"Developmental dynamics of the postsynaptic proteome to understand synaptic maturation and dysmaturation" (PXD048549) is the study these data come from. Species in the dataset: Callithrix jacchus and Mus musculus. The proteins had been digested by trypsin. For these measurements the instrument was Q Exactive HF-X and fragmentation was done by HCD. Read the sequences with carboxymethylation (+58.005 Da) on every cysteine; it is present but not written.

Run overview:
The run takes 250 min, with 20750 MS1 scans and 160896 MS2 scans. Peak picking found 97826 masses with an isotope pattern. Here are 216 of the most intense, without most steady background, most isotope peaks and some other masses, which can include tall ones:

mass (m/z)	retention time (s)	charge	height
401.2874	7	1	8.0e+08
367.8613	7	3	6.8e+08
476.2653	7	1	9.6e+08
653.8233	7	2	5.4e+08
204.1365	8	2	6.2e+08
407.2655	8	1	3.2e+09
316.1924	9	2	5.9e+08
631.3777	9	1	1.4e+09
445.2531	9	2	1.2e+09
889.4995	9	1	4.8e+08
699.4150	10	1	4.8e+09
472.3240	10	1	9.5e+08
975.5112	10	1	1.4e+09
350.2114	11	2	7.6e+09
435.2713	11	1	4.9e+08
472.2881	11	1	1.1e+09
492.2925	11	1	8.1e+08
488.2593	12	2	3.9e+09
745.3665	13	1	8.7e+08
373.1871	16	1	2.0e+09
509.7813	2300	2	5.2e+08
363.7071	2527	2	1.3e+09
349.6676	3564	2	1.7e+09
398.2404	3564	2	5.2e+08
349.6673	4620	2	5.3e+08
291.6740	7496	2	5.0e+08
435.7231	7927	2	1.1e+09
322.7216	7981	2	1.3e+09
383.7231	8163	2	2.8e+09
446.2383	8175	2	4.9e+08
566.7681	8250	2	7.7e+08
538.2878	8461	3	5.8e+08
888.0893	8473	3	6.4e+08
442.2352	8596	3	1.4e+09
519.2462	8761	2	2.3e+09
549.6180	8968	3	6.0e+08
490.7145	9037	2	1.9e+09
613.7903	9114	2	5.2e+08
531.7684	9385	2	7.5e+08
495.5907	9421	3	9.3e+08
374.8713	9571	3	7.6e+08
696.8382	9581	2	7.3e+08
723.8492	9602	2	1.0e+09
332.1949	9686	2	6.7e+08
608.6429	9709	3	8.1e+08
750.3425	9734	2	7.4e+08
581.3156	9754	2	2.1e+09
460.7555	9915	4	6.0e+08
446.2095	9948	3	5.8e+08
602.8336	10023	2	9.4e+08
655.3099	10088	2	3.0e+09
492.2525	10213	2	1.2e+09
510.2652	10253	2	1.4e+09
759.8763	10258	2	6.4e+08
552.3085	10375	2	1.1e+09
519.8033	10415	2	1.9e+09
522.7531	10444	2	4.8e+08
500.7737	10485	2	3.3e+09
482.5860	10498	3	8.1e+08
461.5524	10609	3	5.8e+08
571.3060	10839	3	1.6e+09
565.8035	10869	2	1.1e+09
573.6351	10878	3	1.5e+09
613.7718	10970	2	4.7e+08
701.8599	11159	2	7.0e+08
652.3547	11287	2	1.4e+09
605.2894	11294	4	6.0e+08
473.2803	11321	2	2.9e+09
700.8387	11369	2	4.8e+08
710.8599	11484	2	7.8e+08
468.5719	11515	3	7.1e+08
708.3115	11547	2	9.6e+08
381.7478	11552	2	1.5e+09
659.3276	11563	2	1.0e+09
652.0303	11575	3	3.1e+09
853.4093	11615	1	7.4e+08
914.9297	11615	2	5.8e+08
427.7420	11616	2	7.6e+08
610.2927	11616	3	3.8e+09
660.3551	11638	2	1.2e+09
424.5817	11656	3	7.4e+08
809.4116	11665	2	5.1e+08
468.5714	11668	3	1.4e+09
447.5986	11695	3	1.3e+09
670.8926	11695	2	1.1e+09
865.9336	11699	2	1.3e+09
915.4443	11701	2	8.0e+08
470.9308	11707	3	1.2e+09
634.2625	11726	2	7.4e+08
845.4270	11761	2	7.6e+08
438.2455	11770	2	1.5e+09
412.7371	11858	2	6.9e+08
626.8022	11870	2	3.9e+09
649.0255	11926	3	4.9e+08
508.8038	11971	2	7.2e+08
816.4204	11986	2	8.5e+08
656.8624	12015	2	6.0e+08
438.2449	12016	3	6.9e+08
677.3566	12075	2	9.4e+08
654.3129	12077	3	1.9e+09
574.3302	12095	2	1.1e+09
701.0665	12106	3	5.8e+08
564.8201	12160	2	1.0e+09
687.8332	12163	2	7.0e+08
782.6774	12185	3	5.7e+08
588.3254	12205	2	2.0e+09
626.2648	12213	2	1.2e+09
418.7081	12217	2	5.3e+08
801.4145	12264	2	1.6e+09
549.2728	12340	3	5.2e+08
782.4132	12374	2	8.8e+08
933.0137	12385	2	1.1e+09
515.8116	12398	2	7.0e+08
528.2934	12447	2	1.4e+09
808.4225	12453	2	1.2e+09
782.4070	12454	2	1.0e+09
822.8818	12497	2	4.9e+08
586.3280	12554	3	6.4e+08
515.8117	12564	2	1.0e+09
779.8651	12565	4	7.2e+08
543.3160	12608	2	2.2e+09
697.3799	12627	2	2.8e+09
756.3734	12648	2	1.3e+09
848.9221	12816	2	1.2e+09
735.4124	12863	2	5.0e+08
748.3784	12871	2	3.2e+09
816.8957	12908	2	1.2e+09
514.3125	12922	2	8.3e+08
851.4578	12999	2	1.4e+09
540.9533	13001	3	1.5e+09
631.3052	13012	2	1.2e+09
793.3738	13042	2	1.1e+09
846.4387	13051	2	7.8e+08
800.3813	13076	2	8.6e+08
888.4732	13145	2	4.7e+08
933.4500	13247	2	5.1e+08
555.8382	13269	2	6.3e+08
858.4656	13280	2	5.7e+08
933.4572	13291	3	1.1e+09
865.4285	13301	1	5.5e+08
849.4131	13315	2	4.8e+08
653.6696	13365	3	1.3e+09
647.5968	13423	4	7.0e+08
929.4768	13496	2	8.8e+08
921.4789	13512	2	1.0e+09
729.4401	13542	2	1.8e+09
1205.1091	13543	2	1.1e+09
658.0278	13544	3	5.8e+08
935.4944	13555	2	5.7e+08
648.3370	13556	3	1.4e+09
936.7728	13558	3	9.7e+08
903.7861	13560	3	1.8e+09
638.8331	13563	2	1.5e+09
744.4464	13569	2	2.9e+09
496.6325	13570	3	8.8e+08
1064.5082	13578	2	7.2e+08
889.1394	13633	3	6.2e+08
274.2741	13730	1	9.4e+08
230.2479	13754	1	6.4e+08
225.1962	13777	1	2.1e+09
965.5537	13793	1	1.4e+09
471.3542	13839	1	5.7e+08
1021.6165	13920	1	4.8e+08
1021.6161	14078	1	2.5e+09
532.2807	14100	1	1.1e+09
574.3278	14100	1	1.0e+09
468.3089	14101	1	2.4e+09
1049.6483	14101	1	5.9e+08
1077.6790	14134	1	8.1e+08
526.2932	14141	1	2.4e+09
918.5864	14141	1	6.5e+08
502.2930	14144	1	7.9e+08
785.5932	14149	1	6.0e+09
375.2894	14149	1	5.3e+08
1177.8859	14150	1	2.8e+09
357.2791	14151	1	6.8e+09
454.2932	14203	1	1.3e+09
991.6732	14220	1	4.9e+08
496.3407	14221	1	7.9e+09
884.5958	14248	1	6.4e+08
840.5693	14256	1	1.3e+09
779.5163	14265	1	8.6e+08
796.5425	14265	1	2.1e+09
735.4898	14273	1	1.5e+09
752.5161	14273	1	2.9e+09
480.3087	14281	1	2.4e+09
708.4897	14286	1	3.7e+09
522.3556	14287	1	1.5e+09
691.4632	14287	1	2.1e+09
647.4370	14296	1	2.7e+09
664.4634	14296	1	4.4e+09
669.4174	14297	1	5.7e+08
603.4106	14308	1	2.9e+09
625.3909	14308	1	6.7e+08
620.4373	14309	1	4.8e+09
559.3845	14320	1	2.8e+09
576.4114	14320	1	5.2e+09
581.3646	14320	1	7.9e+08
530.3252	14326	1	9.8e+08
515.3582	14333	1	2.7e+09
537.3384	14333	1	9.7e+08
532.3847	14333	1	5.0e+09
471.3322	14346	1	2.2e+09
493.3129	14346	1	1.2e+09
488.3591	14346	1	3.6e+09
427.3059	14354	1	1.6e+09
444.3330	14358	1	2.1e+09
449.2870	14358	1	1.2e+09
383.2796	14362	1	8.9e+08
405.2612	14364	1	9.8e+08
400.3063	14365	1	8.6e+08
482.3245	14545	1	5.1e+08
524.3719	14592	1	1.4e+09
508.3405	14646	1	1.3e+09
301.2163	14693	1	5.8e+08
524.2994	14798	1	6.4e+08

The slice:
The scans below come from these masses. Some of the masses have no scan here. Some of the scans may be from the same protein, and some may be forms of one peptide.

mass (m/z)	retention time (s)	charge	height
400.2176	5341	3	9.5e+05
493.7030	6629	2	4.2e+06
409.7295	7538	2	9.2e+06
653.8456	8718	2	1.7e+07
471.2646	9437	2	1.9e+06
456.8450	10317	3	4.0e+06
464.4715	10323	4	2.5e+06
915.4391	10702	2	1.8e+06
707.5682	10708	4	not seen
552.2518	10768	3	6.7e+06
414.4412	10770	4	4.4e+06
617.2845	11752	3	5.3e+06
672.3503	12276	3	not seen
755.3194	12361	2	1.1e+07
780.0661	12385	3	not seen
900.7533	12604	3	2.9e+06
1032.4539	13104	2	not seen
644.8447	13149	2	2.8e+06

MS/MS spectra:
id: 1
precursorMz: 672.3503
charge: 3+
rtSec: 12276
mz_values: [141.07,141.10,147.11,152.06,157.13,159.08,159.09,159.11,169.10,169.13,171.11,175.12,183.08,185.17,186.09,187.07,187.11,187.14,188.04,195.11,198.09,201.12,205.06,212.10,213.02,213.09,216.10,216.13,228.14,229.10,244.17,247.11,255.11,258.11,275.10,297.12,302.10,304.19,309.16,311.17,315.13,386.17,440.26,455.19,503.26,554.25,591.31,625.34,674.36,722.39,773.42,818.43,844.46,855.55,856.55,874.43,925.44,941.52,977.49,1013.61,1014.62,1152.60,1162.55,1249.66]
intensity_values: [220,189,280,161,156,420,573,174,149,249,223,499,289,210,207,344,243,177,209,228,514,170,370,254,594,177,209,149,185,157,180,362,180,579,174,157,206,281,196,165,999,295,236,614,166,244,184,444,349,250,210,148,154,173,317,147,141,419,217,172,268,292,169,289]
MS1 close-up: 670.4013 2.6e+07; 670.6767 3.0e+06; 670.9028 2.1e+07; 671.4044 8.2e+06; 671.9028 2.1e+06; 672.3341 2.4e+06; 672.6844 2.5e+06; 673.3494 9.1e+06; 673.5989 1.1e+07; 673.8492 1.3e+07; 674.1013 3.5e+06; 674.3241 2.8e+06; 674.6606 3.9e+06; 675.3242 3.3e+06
Proposed peptides:
#1 (+42.01)-SAGGASVPPPPNPAVSFPAPR (secure)
From: Mal, T cell differentiation protein 2 (MAL2, A0A5F4WLA3)
Matched peaks:
mz,ion
175.12,y1
440.26,y4
674.36,y6
773.42,y7
844.46,y8
941.52,y9
1152.60,y11
1249.66,y12
625.34,y12 2+
722.39,y14 2+
258.11,b3
315.13,b4
386.17,b5
183.08,b2-H2O
297.12,b4-H2O
455.19,b6-H2O
554.25,b7-H2O
186.09,int AGG
198.09,int GAS-H2O
216.10,int GAS
309.16,int PPN
503.26,int PPPPN

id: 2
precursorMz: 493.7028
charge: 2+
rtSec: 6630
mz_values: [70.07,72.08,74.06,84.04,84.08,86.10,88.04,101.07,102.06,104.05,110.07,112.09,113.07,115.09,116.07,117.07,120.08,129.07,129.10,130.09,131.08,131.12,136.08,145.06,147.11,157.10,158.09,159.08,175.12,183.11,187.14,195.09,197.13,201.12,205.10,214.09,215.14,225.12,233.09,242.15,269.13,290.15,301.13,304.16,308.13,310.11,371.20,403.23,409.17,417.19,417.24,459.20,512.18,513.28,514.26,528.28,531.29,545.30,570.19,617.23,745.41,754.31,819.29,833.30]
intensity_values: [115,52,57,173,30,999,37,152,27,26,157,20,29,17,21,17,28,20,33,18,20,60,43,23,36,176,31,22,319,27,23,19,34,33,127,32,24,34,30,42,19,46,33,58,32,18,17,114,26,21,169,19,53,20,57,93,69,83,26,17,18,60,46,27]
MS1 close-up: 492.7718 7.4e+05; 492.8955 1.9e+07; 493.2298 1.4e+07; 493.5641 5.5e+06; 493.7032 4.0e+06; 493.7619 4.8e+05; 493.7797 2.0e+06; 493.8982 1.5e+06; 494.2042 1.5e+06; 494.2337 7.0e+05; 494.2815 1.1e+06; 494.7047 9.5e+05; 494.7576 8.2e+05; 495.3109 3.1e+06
Proposed peptides:
#1 TMALCTCK (secure)
From: CDGSH iron sulfur domain 3 (CISD3, F7HWD1)
Matched peaks:
mz,ion
147.11,y1
308.13,y2
409.17,y3
570.19,y4
754.31,y6
233.09,b2
129.10,y1-H2O
130.09,y1-NH3
74.06,a1
205.10,a2
84.08,imm. K-NH3
86.10,imm. L/I
104.05,imm. M

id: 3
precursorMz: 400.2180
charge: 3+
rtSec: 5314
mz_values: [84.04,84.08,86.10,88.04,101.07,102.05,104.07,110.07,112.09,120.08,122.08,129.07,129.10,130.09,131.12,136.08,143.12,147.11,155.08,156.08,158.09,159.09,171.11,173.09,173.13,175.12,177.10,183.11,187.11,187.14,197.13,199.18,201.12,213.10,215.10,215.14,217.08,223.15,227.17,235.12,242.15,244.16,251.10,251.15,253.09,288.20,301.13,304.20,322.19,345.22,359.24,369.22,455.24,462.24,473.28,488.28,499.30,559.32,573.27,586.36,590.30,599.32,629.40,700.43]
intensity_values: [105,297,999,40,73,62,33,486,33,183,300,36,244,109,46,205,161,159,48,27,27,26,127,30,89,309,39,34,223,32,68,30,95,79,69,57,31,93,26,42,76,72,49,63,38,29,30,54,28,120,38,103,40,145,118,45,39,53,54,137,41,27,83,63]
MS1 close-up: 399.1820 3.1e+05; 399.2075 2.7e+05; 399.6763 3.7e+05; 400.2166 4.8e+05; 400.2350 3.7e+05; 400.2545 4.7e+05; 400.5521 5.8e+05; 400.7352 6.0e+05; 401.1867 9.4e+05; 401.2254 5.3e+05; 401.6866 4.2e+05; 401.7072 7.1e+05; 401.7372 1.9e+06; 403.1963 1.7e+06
Proposed peptides:
#1 HIGFVYHPTK (probable)
From: Rho GTPase-activating protein 5 (ARHGAP5, U3C9T9)
Matched peaks:
mz,ion
147.11,y1
345.22,y3
251.15,b2
455.24,b4
129.10,y1-H2O
130.09,y1-NH3
223.15,a2
84.08,imm. K-NH3
86.10,imm. L/I
110.07,imm. H
120.08,imm. F
136.08,imm. Y

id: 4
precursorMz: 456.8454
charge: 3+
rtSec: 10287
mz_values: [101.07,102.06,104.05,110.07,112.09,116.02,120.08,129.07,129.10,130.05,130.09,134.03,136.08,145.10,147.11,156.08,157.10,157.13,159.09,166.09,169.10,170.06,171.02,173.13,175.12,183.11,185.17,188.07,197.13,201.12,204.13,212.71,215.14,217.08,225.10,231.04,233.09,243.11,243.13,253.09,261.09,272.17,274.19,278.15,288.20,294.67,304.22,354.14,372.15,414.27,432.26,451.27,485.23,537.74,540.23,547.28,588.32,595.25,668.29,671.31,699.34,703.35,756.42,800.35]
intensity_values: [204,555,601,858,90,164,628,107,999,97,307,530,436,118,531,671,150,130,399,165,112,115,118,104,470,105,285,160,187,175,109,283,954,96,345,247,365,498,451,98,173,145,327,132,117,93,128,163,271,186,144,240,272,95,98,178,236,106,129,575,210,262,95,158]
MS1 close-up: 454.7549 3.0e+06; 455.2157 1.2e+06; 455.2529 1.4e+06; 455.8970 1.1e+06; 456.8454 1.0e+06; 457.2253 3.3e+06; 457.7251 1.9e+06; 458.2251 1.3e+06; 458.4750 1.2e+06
Proposed peptides:
#1 CDECVDHYLR (secure)
From: Rho GTPase-activating protein 5 (ARHGAP5, U3C9T9)
Matched peaks:
mz,ion
175.12,y1
288.20,y2
451.27,y3
588.32,y4
294.67,y4 2+
703.35,y5
537.74,y8-H2O 2+
595.25,y9-H2O 2+
134.03,a1
102.06,imm. E
110.07,imm. H
112.09,imm. R-NH3
136.08,imm. Y

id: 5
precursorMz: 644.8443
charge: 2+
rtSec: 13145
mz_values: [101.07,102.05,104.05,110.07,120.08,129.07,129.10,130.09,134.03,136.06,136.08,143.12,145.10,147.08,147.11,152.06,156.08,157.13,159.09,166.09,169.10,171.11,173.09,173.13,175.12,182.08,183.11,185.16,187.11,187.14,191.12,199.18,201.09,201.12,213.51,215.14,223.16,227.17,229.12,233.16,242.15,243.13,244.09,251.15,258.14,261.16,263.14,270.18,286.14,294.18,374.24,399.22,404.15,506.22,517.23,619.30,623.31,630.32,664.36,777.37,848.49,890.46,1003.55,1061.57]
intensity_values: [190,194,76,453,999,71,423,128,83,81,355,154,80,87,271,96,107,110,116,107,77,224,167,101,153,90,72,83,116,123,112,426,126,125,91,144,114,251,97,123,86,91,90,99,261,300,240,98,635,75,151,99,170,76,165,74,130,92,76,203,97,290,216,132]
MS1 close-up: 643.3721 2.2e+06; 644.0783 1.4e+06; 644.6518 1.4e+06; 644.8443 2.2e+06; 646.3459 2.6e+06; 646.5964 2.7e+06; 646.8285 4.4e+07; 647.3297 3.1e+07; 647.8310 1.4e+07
Proposed peptides:
#1 DGIILCELINK (secure)
From: Calponin-3 (Cnn3, Q9DAW9, Mus musculus)
Matched peaks:
mz,ion
147.11,y1
261.16,y2
374.24,y3
890.46,y7
1003.55,y8
286.14,b3
399.22,b4
129.10,y1-H2O
130.09,y1-NH3
258.14,a3
404.15,int LCE
102.05,imm. E

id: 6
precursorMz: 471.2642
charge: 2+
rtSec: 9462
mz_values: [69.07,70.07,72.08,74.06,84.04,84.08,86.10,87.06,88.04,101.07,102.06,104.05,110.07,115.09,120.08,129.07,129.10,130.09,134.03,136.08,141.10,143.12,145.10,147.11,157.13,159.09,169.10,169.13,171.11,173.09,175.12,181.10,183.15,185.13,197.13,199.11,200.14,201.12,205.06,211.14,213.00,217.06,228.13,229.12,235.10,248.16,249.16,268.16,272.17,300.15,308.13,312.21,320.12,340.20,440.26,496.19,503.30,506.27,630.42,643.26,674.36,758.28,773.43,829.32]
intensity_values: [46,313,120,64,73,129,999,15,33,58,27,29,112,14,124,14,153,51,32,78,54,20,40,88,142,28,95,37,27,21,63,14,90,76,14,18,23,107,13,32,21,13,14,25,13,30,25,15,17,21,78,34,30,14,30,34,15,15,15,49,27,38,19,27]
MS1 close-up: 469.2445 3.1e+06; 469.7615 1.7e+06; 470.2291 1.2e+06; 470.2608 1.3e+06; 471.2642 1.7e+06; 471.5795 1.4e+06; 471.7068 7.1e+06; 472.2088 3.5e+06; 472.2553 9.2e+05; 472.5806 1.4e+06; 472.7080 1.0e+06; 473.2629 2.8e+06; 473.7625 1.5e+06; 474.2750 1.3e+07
Proposed peptides:
#1 PAVSFPAPR (uncertain)
From: Mal, T cell differentiation protein 2 (MAL2, A0A5F4WLA3), if the peptide is right
Matched peaks:
mz,ion
175.12,y1
272.17,y2
440.26,y4
674.36,y6
773.43,y7
169.10,b2
268.16,b3
141.10,a2
70.07,imm. P
72.08,imm. V
120.08,imm. F

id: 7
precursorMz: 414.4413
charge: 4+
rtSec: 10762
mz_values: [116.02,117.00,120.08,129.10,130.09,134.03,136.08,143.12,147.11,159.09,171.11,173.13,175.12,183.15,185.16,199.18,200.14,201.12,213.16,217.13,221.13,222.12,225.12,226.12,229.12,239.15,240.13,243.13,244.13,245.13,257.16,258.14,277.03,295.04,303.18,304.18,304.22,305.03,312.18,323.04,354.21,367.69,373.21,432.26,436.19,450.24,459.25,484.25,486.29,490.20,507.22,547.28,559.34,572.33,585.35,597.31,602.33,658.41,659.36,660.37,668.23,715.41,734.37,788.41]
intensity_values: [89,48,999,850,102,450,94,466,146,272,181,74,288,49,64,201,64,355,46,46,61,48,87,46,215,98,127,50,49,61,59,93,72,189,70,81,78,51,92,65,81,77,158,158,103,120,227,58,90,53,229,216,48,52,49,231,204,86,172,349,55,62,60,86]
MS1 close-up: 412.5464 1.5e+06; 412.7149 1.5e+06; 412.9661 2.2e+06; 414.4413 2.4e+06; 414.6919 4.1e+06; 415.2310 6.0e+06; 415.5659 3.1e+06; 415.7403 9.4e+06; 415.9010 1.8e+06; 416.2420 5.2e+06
Proposed peptides:
#1 KQPFCDGSHFFQR (secure)
From: CDGSH iron sulfur domain 3 (CISD3, F7HWD1)
Matched peaks:
mz,ion
175.12,y1
303.18,y2
450.24,y3
597.31,y4
734.37,y5
367.69,y5 2+
257.16,b2
354.21,b3
239.15,b2-H2O
240.13,b2-NH3
120.08,b2-H2O 2+
484.25,b4-NH3

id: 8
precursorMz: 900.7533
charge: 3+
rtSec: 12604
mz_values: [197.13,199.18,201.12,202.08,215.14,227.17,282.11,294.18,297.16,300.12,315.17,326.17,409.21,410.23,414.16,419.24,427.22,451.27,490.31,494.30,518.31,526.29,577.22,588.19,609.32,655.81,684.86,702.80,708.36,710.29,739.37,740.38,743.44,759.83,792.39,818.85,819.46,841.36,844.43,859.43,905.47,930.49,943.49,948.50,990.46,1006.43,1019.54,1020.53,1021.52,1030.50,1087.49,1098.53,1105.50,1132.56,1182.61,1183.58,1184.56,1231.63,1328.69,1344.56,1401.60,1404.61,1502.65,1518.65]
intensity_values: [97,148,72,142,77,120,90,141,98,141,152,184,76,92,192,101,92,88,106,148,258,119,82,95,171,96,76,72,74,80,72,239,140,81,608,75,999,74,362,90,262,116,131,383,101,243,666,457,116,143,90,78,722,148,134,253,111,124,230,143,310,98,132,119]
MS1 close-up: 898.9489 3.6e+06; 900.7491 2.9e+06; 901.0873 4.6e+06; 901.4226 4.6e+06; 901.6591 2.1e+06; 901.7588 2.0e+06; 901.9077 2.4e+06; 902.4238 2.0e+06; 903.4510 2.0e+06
Proposed peptides:
#1 VPLAHPEDMDPSDNYAEPIDTVFK (secure)
From: Rho GTPase-activating protein 5 (ARHGAP5, U3C9T9)
Matched peaks:
mz,ion
294.18,y2
494.30,y4
609.32,y5
819.46,y7
410.23,y7 2+
948.50,y8
1019.54,y9
1182.61,y10
197.13,b2
518.31,b5
859.43,b8
990.46,b9
1105.50,b10
1404.61,b13
702.80,b13 2+
1518.65,b14
759.83,b14 2+
841.36,b15 2+
930.49,y8-H2O
1087.49,b10-H2O
490.31,a5
201.12,int TV
282.11,int DPS-H2O
300.12,int DPS
326.17,int PID
414.16,int PSDN
419.24,int PLAH
427.22,int PIDT
526.29,int PIDTV
577.22,int PSDNY
588.19,int PEDMD

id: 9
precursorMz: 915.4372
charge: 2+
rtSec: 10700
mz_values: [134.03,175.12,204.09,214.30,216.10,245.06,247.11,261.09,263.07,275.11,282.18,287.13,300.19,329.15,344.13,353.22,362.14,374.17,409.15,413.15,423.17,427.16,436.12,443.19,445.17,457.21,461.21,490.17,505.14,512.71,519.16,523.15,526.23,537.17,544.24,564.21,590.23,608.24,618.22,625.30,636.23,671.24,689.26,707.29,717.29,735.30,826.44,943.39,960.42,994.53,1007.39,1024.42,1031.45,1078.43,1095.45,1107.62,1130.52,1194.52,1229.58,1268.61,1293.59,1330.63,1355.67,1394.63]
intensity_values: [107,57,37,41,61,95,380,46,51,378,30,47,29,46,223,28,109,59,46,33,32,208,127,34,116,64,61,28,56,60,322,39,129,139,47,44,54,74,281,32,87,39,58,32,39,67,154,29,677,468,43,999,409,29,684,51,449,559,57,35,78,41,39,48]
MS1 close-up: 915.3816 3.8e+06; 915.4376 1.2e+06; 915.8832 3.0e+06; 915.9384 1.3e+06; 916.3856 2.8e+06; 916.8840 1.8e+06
Proposed peptides:
#1 SQASTSCLPAPPAESVAR (probable)
From: Amyloid beta protein binding family B member 1 (APBB1, A0A5K1VML3)
Matched peaks:
mz,ion
175.12,y1
826.44,y8
994.53,y10
1107.62,y11
1268.61,y12
1355.67,y13
216.10,b2
287.13,b3
374.17,b4
457.21,b5-H2O
544.24,b6-H2O
Probable second peptide in the scan: CICTVVAPQQTM(+15.99)CSR (2+), giving b2 275.11, y3 423.17, b3 436.12, b4 537.17, b5 636.23, y5 671.24, b6 735.30, y8 1024.42, b9 1031.45, y9 1095.45, y10 1194.52, y11 1293.59

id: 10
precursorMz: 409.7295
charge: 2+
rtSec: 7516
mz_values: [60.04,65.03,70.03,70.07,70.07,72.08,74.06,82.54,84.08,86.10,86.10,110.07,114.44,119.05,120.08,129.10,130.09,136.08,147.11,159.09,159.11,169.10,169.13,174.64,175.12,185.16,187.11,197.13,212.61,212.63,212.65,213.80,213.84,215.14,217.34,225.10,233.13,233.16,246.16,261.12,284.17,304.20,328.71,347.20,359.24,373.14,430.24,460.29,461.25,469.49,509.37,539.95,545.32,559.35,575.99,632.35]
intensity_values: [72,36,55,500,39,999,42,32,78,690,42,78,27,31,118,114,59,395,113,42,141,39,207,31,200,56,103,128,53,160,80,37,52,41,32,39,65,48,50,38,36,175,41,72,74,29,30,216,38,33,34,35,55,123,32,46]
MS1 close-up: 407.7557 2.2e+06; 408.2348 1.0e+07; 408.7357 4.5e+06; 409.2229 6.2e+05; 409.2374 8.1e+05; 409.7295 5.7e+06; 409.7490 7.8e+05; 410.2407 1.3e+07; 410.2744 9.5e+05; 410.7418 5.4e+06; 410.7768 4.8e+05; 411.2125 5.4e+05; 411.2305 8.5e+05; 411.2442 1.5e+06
Proposed peptides:
#1 VSSWLAR (favoured)
From: CDGSH iron sulfur domain 3 (CISD3, F7HWD1), if the peptide is right
Matched peaks:
mz,ion
175.12,y1
246.16,y2
359.24,y3
545.32,y4
632.35,y5
187.11,b2
169.10,b2-H2O
159.11,a2
60.04,imm. S
72.08,imm. V
86.10,imm. L/I
159.09,imm. W

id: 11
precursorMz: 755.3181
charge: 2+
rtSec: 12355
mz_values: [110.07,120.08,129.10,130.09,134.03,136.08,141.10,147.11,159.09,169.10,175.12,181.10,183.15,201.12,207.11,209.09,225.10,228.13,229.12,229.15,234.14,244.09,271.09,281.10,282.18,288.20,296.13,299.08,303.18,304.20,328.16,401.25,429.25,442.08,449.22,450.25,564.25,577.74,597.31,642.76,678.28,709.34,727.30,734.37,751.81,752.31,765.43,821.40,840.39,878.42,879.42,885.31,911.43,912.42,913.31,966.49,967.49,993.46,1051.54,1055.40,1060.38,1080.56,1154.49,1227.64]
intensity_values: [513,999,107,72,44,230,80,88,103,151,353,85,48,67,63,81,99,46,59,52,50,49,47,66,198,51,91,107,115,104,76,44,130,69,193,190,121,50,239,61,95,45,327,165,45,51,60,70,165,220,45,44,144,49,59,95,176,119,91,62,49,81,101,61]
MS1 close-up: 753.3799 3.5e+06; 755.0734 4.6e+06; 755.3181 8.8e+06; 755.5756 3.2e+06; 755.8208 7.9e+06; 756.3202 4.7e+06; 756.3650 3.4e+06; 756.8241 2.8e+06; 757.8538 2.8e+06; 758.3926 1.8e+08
Compared with scan 7, the neutral mass is about 145.11 Da lighter. Shared peaks include that scan's y1, y2, y3, y4 and y5. Shifted by that mass: scan 7's b3 to 209.09 (b2 here).
Proposed peptides:
#1 (-17.03)-QPFCDGSHFFQR (secure)
From: CDGSH iron sulfur domain 3 (CISD3, F7HWD1)
Matched peaks:
mz,ion
175.12,y1
303.18,y2
450.25,y3
597.31,y4
734.37,y5
821.40,y6
878.42,y7
993.46,y8
577.74,y9 2+
209.09,b2
913.31,b8
1060.38,b9
642.76,y10-NH3 2+
181.10,a2
328.16,a3
225.10,int SH
110.07,imm. H
120.08,imm. F

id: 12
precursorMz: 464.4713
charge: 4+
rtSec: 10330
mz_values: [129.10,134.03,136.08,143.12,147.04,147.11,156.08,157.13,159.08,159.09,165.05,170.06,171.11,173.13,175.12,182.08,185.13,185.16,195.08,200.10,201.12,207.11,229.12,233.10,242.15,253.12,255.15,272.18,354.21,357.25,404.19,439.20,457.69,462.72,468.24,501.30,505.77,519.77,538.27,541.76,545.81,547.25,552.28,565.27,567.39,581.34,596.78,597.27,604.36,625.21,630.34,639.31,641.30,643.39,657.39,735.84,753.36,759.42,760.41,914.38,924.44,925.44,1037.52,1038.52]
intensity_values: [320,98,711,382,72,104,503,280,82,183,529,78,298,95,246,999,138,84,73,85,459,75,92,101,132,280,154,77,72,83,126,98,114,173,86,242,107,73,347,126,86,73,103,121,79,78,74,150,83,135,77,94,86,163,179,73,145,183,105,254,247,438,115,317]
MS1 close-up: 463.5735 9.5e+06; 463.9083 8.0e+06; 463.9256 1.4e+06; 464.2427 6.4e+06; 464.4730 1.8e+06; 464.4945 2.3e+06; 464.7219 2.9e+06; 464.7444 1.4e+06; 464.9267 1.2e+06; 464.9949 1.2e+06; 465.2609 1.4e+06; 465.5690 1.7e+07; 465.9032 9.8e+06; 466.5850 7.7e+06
Proposed peptides:
#1 TPWDETDHIDKINDR (probable)
From: Rho GTPase-activating protein 5 (ARHGAP5, U3C9T9)
Matched peaks:
mz,ion
175.12,y1
404.19,y3
505.77,y8 2+
735.84,y12 2+
171.11,a2
159.09,imm. W
Probable second peptide in the scan: KTTGLVGLAVCNTPHER (4+), giving b5 501.30, y4 538.27, b7 657.39, y6 753.36, y7 914.38

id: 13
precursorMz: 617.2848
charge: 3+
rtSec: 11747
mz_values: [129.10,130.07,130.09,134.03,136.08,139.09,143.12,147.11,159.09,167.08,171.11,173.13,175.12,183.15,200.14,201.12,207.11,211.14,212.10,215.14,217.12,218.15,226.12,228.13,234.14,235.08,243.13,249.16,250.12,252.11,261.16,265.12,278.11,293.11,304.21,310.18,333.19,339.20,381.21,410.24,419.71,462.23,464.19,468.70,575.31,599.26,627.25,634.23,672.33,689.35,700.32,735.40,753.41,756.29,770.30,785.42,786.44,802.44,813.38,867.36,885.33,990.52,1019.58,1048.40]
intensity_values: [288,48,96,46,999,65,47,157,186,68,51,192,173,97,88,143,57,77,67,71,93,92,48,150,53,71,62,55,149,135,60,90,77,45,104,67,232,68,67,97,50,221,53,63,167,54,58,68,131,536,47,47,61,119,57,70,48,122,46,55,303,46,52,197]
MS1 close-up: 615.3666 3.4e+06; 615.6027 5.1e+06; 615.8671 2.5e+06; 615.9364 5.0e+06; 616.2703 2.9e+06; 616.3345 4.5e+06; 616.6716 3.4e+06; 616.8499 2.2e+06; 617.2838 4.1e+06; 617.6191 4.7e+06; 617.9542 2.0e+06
Proposed peptides:
#1 NHPDYEEYINLEGTR (secure)
From: Rho GTPase-activating protein 5 (ARHGAP5, U3C9T9)
Matched peaks:
mz,ion
175.12,y1
333.19,y3
462.23,y4
575.31,y5
689.35,y6
802.44,y7
252.11,b2
464.19,b4
627.25,b5
756.29,b6
885.33,b7
1048.40,b8
672.33,y6-NH3
785.42,y7-NH3
235.08,b2-NH3
599.26,a5
200.14,int IN-CO
215.14,int LE-CO
228.13,int IN
243.13,int LE
265.12,int YE-CO
293.11,int YE
634.23,int PDYEE
136.08,imm. Y

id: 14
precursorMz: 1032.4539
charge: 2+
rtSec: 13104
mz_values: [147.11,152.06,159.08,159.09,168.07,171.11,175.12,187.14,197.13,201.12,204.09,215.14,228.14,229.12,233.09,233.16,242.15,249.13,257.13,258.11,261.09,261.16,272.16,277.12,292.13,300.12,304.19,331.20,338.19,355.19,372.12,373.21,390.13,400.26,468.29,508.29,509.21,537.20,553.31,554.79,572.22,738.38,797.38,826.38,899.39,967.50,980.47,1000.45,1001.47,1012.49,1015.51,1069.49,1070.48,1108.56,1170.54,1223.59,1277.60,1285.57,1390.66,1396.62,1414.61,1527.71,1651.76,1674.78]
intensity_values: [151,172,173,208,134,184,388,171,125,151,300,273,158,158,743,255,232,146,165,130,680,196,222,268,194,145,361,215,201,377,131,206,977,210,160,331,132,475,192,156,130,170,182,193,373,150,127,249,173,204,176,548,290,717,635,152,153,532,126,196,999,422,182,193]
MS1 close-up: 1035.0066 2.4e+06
Proposed peptides:
#1 CVEFIEDTGLCTEGLYR (secure)
From: Rho GTPase-activating protein 5 (ARHGAP5, U3C9T9)
Matched peaks:
mz,ion
175.12,y1
338.19,y2
508.29,y4
738.38,y6
899.39,y7
1012.49,y8
1069.49,y9
1170.54,y10
1285.57,y11
1414.61,y12
1527.71,y13
1674.78,y14
261.09,b2
390.13,b3
537.20,b4
1396.62,y12-H2O
372.12,b3-H2O
233.09,a2
509.21,a4
159.08,int TG
171.11,int GL
201.12,int VE-CO
229.12,int VE
233.16,int FI-CO
249.13,int EF-CO
261.16,int FI
272.16,int TGL
277.12,int EF

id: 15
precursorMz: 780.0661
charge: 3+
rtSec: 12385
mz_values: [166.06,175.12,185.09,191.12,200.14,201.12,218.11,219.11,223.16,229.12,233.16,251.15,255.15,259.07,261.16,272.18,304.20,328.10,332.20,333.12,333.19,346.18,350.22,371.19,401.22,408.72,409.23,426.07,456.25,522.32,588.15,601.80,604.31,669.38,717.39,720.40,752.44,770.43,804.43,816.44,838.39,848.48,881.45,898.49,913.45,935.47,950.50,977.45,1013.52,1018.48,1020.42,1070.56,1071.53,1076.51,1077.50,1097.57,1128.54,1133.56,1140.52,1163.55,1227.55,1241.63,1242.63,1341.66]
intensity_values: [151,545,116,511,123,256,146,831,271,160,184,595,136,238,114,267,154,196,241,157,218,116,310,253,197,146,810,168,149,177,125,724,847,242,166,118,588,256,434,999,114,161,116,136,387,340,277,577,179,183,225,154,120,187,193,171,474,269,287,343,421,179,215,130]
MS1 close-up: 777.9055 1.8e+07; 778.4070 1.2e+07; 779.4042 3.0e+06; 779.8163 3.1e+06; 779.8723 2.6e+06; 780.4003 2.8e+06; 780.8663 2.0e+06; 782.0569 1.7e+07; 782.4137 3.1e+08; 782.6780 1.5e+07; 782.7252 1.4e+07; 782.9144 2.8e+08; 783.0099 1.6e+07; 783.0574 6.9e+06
Proposed peptides:
#1 IHVIEQTEFIDDQTFLPHR (secure)
From: Rho GTPase-activating protein 5 (ARHGAP5, U3C9T9)
Matched peaks:
mz,ion
175.12,y1
409.23,y3
522.32,y4
669.38,y5
770.43,y6
898.49,y7
1013.52,y8
1128.54,y9
1241.63,y10
251.15,b2
350.22,b3
720.40,b6
950.50,b8
1097.57,b9
881.45,y7-NH3
804.43,b7-NH3
223.16,a2
371.19,int IEQ
1242.63,y10 isotope

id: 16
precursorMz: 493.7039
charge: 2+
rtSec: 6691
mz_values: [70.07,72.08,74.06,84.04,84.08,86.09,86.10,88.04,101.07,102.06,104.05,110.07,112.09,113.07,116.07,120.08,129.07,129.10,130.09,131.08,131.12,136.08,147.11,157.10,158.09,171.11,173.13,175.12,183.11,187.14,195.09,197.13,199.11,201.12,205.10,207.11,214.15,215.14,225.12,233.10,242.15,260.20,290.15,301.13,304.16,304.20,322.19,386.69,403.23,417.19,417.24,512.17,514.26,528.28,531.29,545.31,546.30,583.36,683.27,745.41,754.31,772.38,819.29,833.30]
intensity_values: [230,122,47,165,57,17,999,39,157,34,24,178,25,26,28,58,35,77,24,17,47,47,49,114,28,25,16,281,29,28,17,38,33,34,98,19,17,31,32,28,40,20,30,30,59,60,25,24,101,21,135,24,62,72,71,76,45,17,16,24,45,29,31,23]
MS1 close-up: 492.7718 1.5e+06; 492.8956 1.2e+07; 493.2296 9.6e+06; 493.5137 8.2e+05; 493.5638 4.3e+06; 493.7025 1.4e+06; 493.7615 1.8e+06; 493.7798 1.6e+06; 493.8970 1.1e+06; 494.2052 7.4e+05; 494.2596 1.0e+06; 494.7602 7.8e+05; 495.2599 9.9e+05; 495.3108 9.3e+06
The same precursor as scan 2. Shared peaks include scan 2's b2, y1 and y6.
Proposed peptides:
#1 TMALCTCK (probable)
From: CDGSH iron sulfur domain 3 (CISD3, F7HWD1)
Matched peaks:
mz,ion
147.11,y1
683.27,y5
754.31,y6
233.10,b2
129.10,y1-H2O
130.09,y1-NH3
74.06,a1
205.10,a2
84.08,imm. K-NH3
86.10,imm. L/I
104.05,imm. M

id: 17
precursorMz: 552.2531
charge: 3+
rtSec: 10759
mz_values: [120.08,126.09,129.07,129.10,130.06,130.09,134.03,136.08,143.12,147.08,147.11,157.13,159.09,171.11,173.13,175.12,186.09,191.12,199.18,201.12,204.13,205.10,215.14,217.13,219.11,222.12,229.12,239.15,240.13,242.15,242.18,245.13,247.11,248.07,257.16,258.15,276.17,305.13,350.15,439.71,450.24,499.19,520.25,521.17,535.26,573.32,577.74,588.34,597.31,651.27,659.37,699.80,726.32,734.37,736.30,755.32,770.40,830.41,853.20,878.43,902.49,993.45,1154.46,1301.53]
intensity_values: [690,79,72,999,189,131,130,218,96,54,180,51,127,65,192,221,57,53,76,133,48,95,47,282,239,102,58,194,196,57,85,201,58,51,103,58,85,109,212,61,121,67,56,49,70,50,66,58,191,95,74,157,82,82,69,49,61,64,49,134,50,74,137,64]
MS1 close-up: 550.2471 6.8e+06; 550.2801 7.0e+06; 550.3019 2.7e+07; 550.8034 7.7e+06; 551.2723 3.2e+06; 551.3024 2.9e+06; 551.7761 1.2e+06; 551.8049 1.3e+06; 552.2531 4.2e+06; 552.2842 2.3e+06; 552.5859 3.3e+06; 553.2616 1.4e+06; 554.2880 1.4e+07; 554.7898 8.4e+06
Same neutral mass as scan 7, at another charge and at about the same time. Recurring here: scan 7's b2, y1, y3, y4 and y5.
Proposed peptides:
#1 KQPFCDGSHFFQR (secure)
From: CDGSH iron sulfur domain 3 (CISD3, F7HWD1)
Matched peaks:
mz,ion
175.12,y1
450.24,y3
597.31,y4
734.37,y5
878.43,y7
439.71,y7 2+
993.45,y8
1154.46,y9
577.74,y9 2+
1301.53,y10
651.27,y10 2+
699.80,y11 2+
257.16,b2
755.32,y12-NH3 2+
239.15,b2-H2O
240.13,b2-NH3
120.08,b2-H2O 2+
521.17,int PFCD

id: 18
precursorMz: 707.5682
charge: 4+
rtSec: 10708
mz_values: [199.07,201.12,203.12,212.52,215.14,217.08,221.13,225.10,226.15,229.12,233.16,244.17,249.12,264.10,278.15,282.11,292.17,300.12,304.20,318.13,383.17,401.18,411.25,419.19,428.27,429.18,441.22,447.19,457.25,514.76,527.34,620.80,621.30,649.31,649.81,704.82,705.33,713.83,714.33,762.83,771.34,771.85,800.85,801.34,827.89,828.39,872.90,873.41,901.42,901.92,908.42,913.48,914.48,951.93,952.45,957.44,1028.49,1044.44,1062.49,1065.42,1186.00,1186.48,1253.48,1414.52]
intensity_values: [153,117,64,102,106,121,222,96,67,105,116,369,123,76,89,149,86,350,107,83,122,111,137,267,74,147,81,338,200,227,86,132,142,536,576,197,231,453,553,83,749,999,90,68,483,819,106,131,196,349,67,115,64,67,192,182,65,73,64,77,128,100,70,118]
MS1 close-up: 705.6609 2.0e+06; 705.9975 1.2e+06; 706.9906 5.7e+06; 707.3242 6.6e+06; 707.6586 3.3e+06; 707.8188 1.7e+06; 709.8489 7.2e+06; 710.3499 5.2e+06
Proposed peptides:
#1 YKLDLEGN(+0.98)EYPIHSTPNCHDHER via the M+1 peak (outside chance)
#2 YKLDLEGNEYPIHSTPNCHDHER via the M+2 peak (outside chance)
From: Rho GTPase-activating protein 5 (ARHGAP5, U3C9T9), if the peptide is right
Matched peaks under the best match:
mz,ion
441.22,y3
1065.42,y8
800.85,y13 2+
292.17,b2
872.90,b15-NH3 2+
873.41,b15-NH3 2+ isotope

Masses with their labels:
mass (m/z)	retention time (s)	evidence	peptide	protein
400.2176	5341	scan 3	HIGFVYHPTK	ARHGAP5
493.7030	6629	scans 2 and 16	TMALCTCK	CISD3
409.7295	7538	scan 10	VSSWLAR (uncertain)	CISD3, if the peptide is right
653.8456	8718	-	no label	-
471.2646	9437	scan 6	PAVSFPAPR (only a guess)	MAL2, if the peptide is right
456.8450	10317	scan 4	CDECVDHYLR	ARHGAP5
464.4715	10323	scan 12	TPWDETDHIDKINDR	ARHGAP5
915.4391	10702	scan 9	SQASTSCLPAPPAESVAR	APBB1
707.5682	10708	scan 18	YKLDLEGN(+0.98)EYPIHSTPNCHDHER via the M+1 peak (only a guess)	ARHGAP5, if the peptide is right
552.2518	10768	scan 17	KQPFCDGSHFFQR	CISD3
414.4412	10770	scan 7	KQPFCDGSHFFQR	CISD3
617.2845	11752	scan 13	NHPDYEEYINLEGTR	ARHGAP5
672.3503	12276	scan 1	(+42.01)-SAGGASVPPPPNPAVSFPAPR	MAL2
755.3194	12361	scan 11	(-17.03)-QPFCDGSHFFQR	CISD3
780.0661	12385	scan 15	IHVIEQTEFIDDQTFLPHR	ARHGAP5
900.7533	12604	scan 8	VPLAHPEDMDPSDNYAEPIDTVFK	ARHGAP5
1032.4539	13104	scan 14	CVEFIEDTGLCTEGLYR	ARHGAP5
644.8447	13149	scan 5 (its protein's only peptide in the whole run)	DGIILCELINK	Cnn3 (rests on one peptide)

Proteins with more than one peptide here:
- Scans 2, 7, 11, 16 and 17: 3 peptides of CDGSH iron sulfur domain 3 (CISD3, F7HWD1). These scans cover residues 67-79 and 94-101 of its 127 residues. Scan 10 may belong here too.
- Scans 3, 4, 8, 12, 13, 14 and 15: 7 peptides of Rho GTPase-activating protein 5 (ARHGAP5, U3C9T9). These scans cover residues 90-108, 201-210, 299-313, 384-398, 545-554, 1077-1100 and 1280-1296 of its 1501 residues. Scan 18 may belong here too.